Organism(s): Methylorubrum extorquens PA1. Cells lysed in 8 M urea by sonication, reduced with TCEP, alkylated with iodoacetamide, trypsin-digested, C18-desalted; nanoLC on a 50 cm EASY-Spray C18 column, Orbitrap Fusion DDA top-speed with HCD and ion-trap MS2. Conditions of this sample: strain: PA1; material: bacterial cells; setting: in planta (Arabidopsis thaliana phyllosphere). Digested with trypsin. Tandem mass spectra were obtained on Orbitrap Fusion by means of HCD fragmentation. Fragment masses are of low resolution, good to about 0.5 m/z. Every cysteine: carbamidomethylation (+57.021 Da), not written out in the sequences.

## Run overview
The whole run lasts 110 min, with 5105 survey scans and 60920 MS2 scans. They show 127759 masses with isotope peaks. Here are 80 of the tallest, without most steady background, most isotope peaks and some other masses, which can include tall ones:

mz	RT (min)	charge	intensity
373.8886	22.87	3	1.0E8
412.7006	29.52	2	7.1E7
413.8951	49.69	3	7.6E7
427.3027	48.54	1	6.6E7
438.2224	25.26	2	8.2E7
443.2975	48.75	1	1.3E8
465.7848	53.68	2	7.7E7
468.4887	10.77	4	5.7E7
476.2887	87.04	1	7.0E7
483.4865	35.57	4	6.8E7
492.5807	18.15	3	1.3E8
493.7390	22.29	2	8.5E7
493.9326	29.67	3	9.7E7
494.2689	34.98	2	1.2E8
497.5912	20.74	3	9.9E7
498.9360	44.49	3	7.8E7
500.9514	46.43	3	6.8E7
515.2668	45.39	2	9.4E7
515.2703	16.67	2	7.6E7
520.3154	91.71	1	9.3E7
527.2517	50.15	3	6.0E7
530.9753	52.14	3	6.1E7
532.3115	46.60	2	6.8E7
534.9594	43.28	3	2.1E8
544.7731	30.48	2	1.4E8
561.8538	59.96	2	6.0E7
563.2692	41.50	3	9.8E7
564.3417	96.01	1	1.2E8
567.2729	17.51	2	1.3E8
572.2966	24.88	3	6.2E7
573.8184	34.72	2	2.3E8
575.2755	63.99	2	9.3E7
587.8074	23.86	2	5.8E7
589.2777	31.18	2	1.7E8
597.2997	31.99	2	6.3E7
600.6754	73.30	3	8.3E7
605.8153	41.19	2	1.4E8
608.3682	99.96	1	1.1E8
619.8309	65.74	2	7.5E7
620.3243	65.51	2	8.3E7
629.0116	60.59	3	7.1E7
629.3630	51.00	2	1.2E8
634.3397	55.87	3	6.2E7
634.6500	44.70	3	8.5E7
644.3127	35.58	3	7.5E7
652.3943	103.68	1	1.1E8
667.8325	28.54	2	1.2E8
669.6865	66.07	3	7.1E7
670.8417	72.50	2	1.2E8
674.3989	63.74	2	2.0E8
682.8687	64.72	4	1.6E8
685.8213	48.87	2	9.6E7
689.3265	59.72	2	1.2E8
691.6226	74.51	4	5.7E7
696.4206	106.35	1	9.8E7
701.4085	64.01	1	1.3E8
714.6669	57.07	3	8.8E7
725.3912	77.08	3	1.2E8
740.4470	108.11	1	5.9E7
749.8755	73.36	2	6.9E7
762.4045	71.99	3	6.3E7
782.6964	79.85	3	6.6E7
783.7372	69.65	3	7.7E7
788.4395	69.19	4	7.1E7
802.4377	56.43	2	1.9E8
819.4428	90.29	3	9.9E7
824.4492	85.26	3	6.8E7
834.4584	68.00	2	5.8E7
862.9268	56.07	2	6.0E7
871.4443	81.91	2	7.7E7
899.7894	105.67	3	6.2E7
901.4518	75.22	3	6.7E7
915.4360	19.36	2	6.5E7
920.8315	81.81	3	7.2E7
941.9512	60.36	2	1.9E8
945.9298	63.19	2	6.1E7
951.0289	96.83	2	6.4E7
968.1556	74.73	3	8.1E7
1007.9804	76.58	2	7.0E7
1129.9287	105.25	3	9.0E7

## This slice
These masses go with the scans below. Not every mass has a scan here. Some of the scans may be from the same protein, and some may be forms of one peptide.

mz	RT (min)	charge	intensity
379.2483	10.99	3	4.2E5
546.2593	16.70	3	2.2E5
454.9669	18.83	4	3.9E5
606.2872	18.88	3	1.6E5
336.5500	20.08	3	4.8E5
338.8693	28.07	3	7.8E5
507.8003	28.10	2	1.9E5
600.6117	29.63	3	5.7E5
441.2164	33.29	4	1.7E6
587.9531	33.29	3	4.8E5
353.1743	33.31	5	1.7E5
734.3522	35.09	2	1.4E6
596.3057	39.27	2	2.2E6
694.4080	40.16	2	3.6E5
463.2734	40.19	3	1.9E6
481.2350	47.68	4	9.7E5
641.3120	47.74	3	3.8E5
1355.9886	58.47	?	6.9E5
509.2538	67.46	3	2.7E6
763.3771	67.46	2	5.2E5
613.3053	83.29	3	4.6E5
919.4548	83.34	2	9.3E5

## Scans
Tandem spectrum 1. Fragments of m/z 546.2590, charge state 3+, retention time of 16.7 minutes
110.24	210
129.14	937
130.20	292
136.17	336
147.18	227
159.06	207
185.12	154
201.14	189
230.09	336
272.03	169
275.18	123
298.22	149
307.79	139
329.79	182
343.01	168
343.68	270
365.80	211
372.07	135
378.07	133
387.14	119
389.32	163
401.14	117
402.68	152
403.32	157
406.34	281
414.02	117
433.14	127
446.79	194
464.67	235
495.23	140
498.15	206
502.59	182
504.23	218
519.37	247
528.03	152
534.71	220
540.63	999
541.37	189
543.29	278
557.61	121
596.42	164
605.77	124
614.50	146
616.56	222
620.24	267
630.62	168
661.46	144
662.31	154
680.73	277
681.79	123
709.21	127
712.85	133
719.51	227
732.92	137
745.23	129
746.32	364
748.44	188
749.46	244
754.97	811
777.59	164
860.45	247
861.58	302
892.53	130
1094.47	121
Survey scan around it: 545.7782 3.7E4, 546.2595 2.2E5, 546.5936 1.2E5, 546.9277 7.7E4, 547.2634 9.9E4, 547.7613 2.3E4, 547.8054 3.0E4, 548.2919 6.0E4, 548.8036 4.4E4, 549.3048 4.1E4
Sequences that fit: {"KADLSDDDYAHMKK": 0.99}
From: DNA-binding protein (BK022_21500, A0A1S1P0C1, Methylorubrum extorquens)
Fragment assignments: 110.24 (Imm-H); 129.14 (y1-H2O); 136.17 (Imm-Y); 147.18 (y1); 275.18 (y2); 298.22 (b3-NH3 or y7³⁺); 307.79 (y5²⁺); 389.32 (y3-NH3 or y6²⁺); 406.34 (y3); 446.79 (y7²⁺); 540.63 (parent-H2O³⁺); 543.29 (y4); 596.42 (y5-H2O or y10-H2O²⁺); 614.50 (y5); 616.56 (b11²⁺); 719.51 (y12²⁺); 746.32 (b13²⁺); 754.97 (y13²⁺); 777.59 (y6); 860.45 (b8); 892.53 (y7); 1094.47 (b10)

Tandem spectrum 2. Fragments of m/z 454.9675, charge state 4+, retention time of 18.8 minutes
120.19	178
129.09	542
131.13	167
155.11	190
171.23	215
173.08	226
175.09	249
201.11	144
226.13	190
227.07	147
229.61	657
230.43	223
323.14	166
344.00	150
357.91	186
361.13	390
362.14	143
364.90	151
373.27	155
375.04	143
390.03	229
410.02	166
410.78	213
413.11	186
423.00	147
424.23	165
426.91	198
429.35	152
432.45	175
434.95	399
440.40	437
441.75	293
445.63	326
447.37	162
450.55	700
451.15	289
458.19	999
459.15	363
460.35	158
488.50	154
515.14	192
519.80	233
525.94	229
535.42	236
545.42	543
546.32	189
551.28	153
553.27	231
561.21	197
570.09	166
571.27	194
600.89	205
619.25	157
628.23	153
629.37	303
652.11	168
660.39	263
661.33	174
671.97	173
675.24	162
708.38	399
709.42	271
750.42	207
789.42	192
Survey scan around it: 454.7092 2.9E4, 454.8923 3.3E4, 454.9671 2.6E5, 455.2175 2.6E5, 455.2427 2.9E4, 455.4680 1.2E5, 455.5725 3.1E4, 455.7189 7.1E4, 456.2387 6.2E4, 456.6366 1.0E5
Sequences that fit: {"QGGPEDKSKTEDSPWR": 0.99}
From: DNA-binding protein (BK022_21500, A0A1S1P0C1, Methylorubrum extorquens)
Fragment assignments: 175.09 (y1); 229.61 (y3²⁺); 323.14 (b4-NH3); 361.13 (y2); 445.63 (y7²⁺); 451.15 (b5-H2O); 458.19 (y3); 459.15 (y3 13C); 545.42 (y4); 546.32 (y4 13C); 553.27 (y9²⁺); 660.39 (y5); 789.42 (y6)

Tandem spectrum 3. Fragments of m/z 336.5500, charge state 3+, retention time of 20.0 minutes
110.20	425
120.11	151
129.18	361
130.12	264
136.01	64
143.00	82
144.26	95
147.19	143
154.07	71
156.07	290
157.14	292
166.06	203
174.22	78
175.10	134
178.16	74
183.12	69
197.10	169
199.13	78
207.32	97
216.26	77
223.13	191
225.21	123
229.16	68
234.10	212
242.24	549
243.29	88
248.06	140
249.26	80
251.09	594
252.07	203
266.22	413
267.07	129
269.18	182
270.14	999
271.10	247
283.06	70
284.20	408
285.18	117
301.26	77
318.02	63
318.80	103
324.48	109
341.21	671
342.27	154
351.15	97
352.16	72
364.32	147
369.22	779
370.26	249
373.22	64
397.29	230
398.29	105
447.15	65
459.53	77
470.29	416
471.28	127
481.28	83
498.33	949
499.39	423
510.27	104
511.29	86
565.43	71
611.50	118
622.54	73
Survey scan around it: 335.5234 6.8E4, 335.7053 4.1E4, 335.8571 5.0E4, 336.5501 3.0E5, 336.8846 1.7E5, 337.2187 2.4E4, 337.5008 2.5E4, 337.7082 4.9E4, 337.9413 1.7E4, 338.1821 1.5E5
Sequences that fit: {"RIVEILHK": 0.99}
From: DNA-binding protein (BK022_21500, A0A1S1P0C1, Methylorubrum extorquens)
Fragment assignments: 110.20 (Imm-H); 129.18 (a1); 147.19 (y1); 199.13 (y3²⁺); 242.24 (a2); 266.22 (y2-H2O); 270.14 (b2); 284.20 (y2); 341.21 (a3); 369.22 (b3); 370.26 (b3 13C); 397.29 (y3); 498.33 (b4); 499.39 (b4 13C); 510.27 (y4); 611.50 (b5)

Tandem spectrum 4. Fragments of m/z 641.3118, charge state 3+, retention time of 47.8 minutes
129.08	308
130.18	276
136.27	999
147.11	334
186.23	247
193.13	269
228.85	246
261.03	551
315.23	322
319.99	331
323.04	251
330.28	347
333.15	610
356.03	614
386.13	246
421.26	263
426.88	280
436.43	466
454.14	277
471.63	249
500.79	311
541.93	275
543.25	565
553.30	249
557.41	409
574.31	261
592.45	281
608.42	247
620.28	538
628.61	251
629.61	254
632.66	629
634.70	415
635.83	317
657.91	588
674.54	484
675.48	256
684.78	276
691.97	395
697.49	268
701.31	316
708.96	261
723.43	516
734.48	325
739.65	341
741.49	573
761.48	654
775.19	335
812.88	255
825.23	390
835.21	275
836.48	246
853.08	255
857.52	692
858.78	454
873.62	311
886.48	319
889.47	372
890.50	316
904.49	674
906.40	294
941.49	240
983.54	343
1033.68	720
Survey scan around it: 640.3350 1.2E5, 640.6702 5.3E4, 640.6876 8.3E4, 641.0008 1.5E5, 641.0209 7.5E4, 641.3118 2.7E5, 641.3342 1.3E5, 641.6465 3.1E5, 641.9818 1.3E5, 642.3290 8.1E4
Sequences that fit: {"EAVRDIGYEQSGFHWK": 0.99}
From: S-adenosylmethionine synthase (metK, A9W731, Methylorubrum extorquens)
Fragment assignments: 136.27 (Imm-Y); 147.11 (y1); 228.85 (b4²⁺); 315.23 (y2-H2O); 333.15 (y2); 541.93 (y13³⁺); 553.30 (b5-H2O); 674.54 (y5); 675.48 (y5 13C); 741.49 (b7); 761.48 (y6); 889.47 (y7); 904.49 (b8); 1033.68 (b9)

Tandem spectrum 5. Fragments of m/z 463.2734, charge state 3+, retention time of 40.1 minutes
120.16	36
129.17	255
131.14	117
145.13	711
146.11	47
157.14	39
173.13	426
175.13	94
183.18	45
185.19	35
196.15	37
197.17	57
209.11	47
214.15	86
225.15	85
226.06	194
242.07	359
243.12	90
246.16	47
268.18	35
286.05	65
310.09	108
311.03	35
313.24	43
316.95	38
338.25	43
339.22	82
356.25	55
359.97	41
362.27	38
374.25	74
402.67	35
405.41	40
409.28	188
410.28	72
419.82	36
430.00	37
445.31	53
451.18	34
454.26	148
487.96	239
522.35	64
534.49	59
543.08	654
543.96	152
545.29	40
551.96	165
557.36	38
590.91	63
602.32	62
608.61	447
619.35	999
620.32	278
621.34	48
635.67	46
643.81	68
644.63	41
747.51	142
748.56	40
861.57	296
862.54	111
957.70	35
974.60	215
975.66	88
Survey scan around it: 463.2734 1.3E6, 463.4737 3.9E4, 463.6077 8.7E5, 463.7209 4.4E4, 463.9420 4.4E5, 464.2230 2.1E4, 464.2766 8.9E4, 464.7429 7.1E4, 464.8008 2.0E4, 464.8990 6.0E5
Sequences that fit: {"TALQLNKPIYAR": 0.99}
From: S-adenosylmethionine synthase (metK, A9W731, Methylorubrum extorquens)
Fragment assignments: 145.13 (a2); 157.14 (y1-H2O); 173.13 (b2); 175.13 (y1); 246.16 (y2); 268.18 (b3-H2O); 374.25 (y6²⁺); 409.28 (y3); 410.28 (y3 13C); 487.96 (y8²⁺); 522.35 (y4); 551.96 (y9²⁺); 602.32 (y5-NH3); 608.61 (y10²⁺); 619.35 (y5); 620.32 (y5 13C); 747.51 (y6); 748.56 (y6 13C); 861.57 (y7); 862.54 (y7 13C); 974.60 (y8); 975.66 (y8 13C)

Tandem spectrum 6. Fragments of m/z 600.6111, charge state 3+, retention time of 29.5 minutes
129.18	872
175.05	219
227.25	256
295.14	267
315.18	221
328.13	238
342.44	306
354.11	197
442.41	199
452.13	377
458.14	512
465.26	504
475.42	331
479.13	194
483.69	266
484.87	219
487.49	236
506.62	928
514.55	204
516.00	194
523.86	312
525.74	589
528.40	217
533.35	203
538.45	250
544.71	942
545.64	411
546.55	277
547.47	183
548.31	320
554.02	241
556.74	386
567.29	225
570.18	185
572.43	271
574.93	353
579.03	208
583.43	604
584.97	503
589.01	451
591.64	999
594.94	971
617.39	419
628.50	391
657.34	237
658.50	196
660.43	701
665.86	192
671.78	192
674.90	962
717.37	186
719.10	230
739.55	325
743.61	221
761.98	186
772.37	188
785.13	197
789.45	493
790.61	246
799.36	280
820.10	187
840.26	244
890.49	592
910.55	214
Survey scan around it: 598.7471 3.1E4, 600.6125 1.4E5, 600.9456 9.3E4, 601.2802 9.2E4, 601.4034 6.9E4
Relative to scan 2, this peptide measures about 17.03 Da lighter. Recurring here: scan 2's y1, y3, y5 and y6.
Sequences that fit: {"[-17.0265]-QGGPEDKSKTEDSPWR": 0.99}
From: DNA-binding protein (BK022_21500, A0A1S1P0C1, Methylorubrum extorquens)
Fragment assignments: 175.05 (y1); 452.13 (b5); 458.14 (y3); 506.62 (b10²⁺); 525.74 (y13³⁺); 528.40 (y4-NH3); 567.29 (b6); 594.94 (parent-H2O³⁺); 617.39 (y10²⁺); 628.50 (b12²⁺); 660.43 (y5); 671.78 (b13²⁺); 674.90 (y11²⁺); 739.55 (y12²⁺); 772.37 (y6-NH3); 789.45 (y6); 790.61 (y6 13C); 890.49 (y7); 910.55 (b9)

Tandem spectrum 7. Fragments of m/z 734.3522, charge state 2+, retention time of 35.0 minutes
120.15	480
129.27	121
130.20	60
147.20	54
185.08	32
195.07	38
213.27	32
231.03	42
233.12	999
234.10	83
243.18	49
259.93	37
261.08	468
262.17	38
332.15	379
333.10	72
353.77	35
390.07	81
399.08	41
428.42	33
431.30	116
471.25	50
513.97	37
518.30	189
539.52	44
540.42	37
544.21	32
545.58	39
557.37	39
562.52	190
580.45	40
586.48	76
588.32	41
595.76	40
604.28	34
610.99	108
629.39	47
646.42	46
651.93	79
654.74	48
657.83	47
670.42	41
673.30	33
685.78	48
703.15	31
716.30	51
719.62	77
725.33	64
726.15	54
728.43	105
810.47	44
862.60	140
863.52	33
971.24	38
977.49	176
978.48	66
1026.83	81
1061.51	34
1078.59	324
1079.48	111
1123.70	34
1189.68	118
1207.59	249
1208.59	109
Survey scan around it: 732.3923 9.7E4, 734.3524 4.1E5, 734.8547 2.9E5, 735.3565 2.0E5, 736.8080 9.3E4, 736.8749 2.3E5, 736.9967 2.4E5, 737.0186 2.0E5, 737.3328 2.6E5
Sequences that fit: {"FLETDESQSVGQK": 0.99}
From: DNA-binding protein (BK022_21500, A0A1S1P0C1, Methylorubrum extorquens)
Fragment assignments: 129.27 (y1-H2O); 147.20 (y1); 233.12 (a2); 243.18 (b2-H2O); 261.08 (b2); 332.15 (y3); 390.07 (b3); 431.30 (y4); 518.30 (y5); 588.32 (b5-H2O); 604.28 (y11²⁺); 629.39 (y6-NH3); 646.42 (y6); 716.30 (y7-NH3); 725.33 (parent-H2O²⁺); 862.60 (y8); 863.52 (y8 13C); 977.49 (y9); 978.48 (y9 13C); 1061.51 (y10-NH3); 1078.59 (y10); 1079.48 (y10 13C); 1189.68 (y11-H2O); 1207.59 (y11); 1208.59 (y11 13C)

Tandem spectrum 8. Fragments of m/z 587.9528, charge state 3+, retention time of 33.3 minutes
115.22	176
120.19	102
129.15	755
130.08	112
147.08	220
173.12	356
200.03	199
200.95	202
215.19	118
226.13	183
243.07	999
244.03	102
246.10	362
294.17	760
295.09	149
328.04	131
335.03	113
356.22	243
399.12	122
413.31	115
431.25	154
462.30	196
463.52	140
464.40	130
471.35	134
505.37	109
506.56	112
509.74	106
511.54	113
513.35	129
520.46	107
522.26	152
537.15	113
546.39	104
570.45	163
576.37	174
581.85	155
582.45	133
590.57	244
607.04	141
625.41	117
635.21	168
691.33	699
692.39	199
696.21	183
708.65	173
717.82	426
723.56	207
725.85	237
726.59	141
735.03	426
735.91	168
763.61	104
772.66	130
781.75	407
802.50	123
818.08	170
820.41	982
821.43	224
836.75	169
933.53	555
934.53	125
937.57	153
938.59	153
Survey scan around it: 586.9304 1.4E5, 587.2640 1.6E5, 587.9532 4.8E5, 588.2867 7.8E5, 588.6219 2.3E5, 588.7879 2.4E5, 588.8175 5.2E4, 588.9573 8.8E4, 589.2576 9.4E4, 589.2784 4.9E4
Sequences that fit: {"AEKDDHETIWKDFK": 0.99}
From: DNA-binding protein (BK022_21500, A0A1S1P0C1, Methylorubrum extorquens)
Fragment assignments: 120.19 (Imm-F); 129.15 (y1-H2O); 147.08 (y1); 173.12 (a2); 200.95 (b2); 294.17 (y2); 413.31 (b7²⁺); 520.46 (b9²⁺); 537.15 (y4); 696.21 (b6); 717.82 (y11²⁺); 735.03 (b12²⁺); 781.75 (y12²⁺); 937.57 (y7)

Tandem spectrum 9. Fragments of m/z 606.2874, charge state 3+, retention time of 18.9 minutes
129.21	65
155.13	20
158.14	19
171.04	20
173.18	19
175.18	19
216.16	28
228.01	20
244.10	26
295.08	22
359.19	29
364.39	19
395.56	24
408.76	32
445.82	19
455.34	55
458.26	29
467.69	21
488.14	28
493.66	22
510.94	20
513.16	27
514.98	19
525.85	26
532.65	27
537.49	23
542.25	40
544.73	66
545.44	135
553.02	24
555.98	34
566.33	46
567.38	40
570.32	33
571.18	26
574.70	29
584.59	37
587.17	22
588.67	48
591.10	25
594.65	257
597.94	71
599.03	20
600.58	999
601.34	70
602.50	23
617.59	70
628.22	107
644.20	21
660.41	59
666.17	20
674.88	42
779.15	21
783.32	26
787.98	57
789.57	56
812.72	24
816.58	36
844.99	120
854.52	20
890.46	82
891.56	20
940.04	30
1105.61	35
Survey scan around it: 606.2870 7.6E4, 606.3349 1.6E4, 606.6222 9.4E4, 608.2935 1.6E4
The same neutral mass as scan 2, in a different charge state and at about the same time. The peaks in common include that scan's y4, y5 and y6.
Sequences that fit: {"QGGPEDKSKTEDSPWR": 0.99}
From: DNA-binding protein (BK022_21500, A0A1S1P0C1, Methylorubrum extorquens)
Fragment assignments: 545.44 (y4); 566.33 (b6-H2O); 600.58 (parent-H2O³⁺); 617.59 (y10²⁺); 628.22 (b12-H2O²⁺ or b12-NH3²⁺); 660.41 (y5); 674.88 (y11²⁺); 787.98 (y13²⁺); 789.57 (y6); 816.58 (y14²⁺); 844.99 (y15²⁺); 890.46 (y7); 891.56 (y7 13C); 1105.61 (y9)

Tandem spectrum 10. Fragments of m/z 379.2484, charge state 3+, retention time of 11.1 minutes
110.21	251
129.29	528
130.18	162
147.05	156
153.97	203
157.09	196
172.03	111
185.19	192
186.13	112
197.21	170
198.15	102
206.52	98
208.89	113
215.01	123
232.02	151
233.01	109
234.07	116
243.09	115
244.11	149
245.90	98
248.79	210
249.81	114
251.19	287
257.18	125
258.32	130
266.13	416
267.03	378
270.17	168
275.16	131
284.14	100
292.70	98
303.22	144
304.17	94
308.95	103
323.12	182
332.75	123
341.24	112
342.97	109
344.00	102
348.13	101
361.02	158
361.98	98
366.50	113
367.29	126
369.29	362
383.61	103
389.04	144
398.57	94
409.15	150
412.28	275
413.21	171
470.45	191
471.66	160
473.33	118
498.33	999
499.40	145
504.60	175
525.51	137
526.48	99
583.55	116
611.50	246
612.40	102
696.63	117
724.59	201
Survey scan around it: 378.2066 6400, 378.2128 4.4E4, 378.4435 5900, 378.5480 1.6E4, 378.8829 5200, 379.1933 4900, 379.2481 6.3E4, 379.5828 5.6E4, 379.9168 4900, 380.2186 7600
Compared with scan 3, this peptide measures about 128.10 Da heavier. Recurring here: that scan's b2, b3, b4, b5 and y1. Moved by the same mass: that scan's y2 to 412.28 (y3 here).
Sequences that fit: {"RIVEILHKK": 0.99}
From: DNA-binding protein (BK022_21500, A0A1S1P0C1, Methylorubrum extorquens)
Fragment assignments: 110.21 (Imm-H); 147.05 (y1); 185.19 (b3²⁺); 270.17 (b2); 275.16 (y2); 341.24 (a3); 369.29 (b3); 412.28 (y3); 498.33 (b4); 499.40 (b4 13C); 611.50 (b5); 612.40 (b5 13C); 724.59 (b6)

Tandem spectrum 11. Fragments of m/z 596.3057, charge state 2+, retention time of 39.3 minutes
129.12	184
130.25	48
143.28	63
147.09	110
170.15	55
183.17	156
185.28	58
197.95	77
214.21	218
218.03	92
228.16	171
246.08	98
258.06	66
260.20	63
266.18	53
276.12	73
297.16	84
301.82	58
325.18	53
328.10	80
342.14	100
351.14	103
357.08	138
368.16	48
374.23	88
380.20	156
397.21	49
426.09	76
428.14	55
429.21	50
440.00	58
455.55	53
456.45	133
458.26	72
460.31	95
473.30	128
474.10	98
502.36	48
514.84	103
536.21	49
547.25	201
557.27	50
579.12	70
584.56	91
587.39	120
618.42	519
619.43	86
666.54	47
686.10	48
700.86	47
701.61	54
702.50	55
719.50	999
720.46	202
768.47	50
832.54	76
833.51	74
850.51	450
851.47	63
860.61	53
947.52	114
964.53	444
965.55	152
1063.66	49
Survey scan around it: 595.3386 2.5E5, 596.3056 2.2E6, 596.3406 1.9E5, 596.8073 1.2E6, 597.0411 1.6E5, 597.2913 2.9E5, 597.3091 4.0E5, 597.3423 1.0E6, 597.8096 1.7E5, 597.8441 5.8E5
Sequences that fit: {"GAVNMTASALEK": 0.99}
From: DNA-binding protein (BK022_21500, A0A1S1P0C1, Methylorubrum extorquens)
Fragment assignments: 129.12 (b2); 147.09 (y1); 228.16 (b3); 276.12 (y2); 325.18 (b4-NH3); 342.14 (b4); 460.31 (y4); 473.30 (b5); 547.25 (y5); 557.27 (b6-NH3); 587.39 (parent-H2O²⁺); 618.42 (y6); 619.43 (y6 13C); 702.50 (y7-NH3); 719.50 (y7); 720.46 (y7 13C); 832.54 (y8-H2O); 850.51 (y8); 851.47 (y8 13C); 947.52 (y9-NH3); 964.53 (y9); 965.55 (y9 13C); 1063.66 (y10)

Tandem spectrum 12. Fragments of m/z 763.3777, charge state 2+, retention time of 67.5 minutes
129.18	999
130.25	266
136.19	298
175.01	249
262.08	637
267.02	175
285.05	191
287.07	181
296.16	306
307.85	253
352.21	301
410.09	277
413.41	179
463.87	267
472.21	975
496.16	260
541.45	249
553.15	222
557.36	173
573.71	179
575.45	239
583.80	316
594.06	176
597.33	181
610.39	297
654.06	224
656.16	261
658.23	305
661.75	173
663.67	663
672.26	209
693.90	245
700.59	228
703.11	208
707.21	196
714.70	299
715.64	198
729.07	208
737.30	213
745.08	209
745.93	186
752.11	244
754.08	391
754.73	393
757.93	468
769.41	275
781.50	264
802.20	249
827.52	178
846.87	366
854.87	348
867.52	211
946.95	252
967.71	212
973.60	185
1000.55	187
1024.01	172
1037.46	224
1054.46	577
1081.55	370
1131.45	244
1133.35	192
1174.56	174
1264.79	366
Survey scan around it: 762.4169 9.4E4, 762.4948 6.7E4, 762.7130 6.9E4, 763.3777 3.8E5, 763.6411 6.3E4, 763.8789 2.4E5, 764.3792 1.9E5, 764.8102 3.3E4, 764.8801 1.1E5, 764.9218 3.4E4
Sequences that fit: {"LSLMNWGHDPLKD": 0.99}
From: DNA-binding protein (BK022_21500, A0A1S1P0C1, Methylorubrum extorquens)
Fragment assignments: 262.08 (y2); 296.16 (b3-H2O); 472.21 (y4); 541.45 (y9²⁺ or b5-H2O); 663.67 (y11²⁺); 754.73 (parent-H2O²⁺); 781.50 (y7); 967.71 (y8); 1037.46 (b9-NH3); 1054.46 (b9); 1081.55 (y9); 1264.79 (b11)

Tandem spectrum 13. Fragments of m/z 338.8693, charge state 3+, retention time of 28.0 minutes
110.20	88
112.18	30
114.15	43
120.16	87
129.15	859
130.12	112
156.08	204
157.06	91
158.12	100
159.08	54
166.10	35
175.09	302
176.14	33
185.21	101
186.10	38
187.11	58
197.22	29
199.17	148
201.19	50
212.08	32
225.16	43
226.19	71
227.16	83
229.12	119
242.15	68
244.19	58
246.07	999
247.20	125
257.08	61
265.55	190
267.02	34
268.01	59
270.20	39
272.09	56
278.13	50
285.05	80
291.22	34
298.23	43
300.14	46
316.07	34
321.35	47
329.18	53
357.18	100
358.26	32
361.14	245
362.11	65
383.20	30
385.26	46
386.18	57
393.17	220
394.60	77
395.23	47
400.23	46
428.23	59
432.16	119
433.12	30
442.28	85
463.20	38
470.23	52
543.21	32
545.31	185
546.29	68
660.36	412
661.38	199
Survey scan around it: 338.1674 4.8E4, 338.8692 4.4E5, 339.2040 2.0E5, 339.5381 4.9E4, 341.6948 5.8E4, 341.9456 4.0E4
Sequences that fit: {"ILKDLADAR": 0.99}
From: S-adenosylmethionine synthase (metK, A9W731, Methylorubrum extorquens)
Fragment assignments: 158.12 (y1-NH3); 175.09 (y1); 199.17 (a2); 227.16 (b2); 229.12 (y2-NH3); 246.07 (y2); 361.14 (y3); 362.11 (y3 13C); 432.16 (y4); 433.12 (y4 13C); 442.28 (y8-H2O²⁺ or a4); 470.23 (b4); 545.31 (y5); 546.29 (y5 13C); 660.36 (y6); 661.38 (y6 13C)

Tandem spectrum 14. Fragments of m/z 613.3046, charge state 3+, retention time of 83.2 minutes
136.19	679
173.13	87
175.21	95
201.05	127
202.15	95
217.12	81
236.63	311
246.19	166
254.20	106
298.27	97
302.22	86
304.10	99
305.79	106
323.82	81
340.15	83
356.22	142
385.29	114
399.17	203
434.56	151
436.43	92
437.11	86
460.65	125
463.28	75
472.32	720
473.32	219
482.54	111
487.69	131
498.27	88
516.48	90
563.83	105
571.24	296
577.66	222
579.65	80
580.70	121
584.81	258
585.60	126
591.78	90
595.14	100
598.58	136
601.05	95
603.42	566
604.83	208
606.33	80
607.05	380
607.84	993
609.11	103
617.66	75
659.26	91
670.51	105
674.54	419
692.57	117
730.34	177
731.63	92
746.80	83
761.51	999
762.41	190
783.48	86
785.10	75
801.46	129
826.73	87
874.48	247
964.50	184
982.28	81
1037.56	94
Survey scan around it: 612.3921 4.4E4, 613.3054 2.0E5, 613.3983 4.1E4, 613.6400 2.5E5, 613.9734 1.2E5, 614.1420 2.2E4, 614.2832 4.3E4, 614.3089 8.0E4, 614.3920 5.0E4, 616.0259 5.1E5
Sequences that fit: {"ISDTVVDAYLSAMPEAR": 0.99}
From: S-adenosylmethionine synthase (metK, A9W731, Methylorubrum extorquens)
Fragment assignments: 136.19 (Imm-Y); 173.13 (a2); 175.21 (y1); 236.63 (y4²⁺); 246.19 (y2); 302.22 (y5²⁺); 472.32 (y4); 473.32 (y4 13C); 498.27 (b5-H2O); 603.42 (y5); 674.54 (y6); 730.34 (b7); 761.51 (y7); 762.41 (y7 13C); 783.48 (b8-H2O); 801.46 (b8); 874.48 (y8); 964.50 (b9); 1037.56 (y9)

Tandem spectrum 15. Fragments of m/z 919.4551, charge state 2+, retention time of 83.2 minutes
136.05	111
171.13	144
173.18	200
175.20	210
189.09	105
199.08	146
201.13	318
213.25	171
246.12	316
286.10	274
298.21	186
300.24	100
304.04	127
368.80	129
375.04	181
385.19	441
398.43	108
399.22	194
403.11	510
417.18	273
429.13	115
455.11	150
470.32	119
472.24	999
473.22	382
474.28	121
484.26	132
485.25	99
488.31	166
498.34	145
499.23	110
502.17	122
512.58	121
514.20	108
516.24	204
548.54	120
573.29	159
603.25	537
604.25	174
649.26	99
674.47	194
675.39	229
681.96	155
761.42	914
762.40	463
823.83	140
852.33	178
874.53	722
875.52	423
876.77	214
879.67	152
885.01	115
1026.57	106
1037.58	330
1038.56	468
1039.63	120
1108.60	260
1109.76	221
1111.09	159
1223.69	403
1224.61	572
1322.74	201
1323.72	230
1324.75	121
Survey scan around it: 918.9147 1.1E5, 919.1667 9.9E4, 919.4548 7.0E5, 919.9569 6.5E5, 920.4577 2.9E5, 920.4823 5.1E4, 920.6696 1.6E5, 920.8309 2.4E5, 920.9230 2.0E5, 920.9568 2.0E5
Same neutral mass as scan 14, in a different charge state and at about the same time. The peaks in common include that scan's y1, y2, y4, y5, y6, y7, y8 and y9.
Sequences that fit: {"ISDTVVDAYLSAMPEAR": 0.99}
From: S-adenosylmethionine synthase (metK, A9W731, Methylorubrum extorquens)
Fragment assignments: 136.05 (Imm-Y); 173.18 (a2); 175.20 (y1); 201.13 (b2); 246.12 (y2); 298.21 (b3-H2O); 399.22 (b4-H2O); 417.18 (b4); 472.24 (y4); 473.22 (y4 13C); 488.31 (a5); 498.34 (b5-H2O); 516.24 (b5); 603.25 (y5); 604.25 (y5 13C); 674.47 (y6); 761.42 (y7); 762.40 (y7 13C); 874.53 (y8); 875.52 (y8 13C); 1037.58 (y9); 1108.60 (y10); 1109.76 (y10 13C); 1223.69 (y11); 1322.74 (y12)

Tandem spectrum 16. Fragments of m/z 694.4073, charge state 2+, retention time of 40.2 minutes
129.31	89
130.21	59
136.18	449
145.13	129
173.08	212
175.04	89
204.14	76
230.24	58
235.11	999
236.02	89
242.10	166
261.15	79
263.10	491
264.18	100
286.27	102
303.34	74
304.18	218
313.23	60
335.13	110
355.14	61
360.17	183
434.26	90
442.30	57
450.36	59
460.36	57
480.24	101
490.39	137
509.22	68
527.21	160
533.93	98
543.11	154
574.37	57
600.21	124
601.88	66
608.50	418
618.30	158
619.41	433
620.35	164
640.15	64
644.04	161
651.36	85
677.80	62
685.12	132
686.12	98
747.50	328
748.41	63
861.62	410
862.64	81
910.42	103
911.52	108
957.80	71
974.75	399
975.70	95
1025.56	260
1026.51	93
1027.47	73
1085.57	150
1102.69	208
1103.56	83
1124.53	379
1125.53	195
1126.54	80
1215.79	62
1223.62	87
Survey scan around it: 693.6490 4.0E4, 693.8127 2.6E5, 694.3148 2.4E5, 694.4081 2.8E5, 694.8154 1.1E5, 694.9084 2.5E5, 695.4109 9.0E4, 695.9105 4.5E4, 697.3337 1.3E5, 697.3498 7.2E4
The same neutral mass as scan 5, in a different charge state and at about the same time. The peaks in common include that scan's b2, y1, y5, y6, y7, y8 and y10²⁺.
Sequences that fit: {"TALQLNKPIYAR": 0.99}
From: S-adenosylmethionine synthase (metK, A9W731, Methylorubrum extorquens)
Fragment assignments: 136.18 (Imm-Y); 145.13 (a2); 173.08 (b2); 175.04 (y1); 286.27 (b3); 490.39 (b9²⁺); 509.22 (b5-H2O); 527.21 (b5); 608.50 (y10²⁺); 619.41 (y5); 620.35 (y5 13C); 644.04 (y11²⁺); 747.50 (y6); 748.41 (y6 13C); 861.62 (y7); 862.64 (y7 13C); 957.80 (y8-NH3); 974.75 (y8); 975.70 (y8 13C); 1085.57 (y9-NH3); 1102.69 (y9); 1103.56 (y9 13C); 1215.79 (y10)

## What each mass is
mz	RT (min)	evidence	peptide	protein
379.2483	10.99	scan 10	RIVEILHKK	DNA-binding protein (A0A1S1P0C1)
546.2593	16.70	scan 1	KADLSDDDYAHMKK	DNA-binding protein (A0A1S1P0C1)
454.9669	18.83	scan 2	QGGPEDKSKTEDSPWR	DNA-binding protein (A0A1S1P0C1)
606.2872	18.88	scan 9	QGGPEDKSKTEDSPWR	DNA-binding protein (A0A1S1P0C1)
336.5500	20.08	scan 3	RIVEILHK	DNA-binding protein (A0A1S1P0C1)
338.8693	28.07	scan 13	ILKDLADAR	metK
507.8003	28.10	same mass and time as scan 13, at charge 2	ILKDLADAR	metK
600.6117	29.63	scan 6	[-17.0265]-QGGPEDKSKTEDSPWR	DNA-binding protein (A0A1S1P0C1)
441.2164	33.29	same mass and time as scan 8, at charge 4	AEKDDHETIWKDFK	DNA-binding protein (A0A1S1P0C1)
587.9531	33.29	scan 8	AEKDDHETIWKDFK	DNA-binding protein (A0A1S1P0C1)
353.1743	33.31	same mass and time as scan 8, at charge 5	AEKDDHETIWKDFK	DNA-binding protein (A0A1S1P0C1)
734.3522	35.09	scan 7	FLETDESQSVGQK	DNA-binding protein (A0A1S1P0C1)
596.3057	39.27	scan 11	GAVNMTASALEK	DNA-binding protein (A0A1S1P0C1)
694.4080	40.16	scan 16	TALQLNKPIYAR	metK
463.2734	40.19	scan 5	TALQLNKPIYAR	metK
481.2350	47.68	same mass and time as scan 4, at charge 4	EAVRDIGYEQSGFHWK	metK
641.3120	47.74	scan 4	EAVRDIGYEQSGFHWK	metK
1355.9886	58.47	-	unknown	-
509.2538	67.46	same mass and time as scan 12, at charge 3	LSLMNWGHDPLKD	DNA-binding protein (A0A1S1P0C1)
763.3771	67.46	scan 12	LSLMNWGHDPLKD	DNA-binding protein (A0A1S1P0C1)
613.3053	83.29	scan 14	ISDTVVDAYLSAMPEAR	metK
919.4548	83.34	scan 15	ISDTVVDAYLSAMPEAR	metK

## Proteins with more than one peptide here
- Scans 1, 2, 3, 6, 7, 8, 9, 10, 11 and 12: 8 peptides of DNA-binding protein (BK022_21500, A0A1S1P0C1, Methylorubrum extorquens). These scans cover residues 2-40, 54-76 and 87-115 of its 115 residues.
- Scans 4, 5, 13, 14, 15 and 16: 4 peptides of S-adenosylmethionine synthase (metK, A9W731, Methylorubrum extorquens). These scans cover residues 25-41, 76-91, 148-156 and 348-359 of its 391 residues.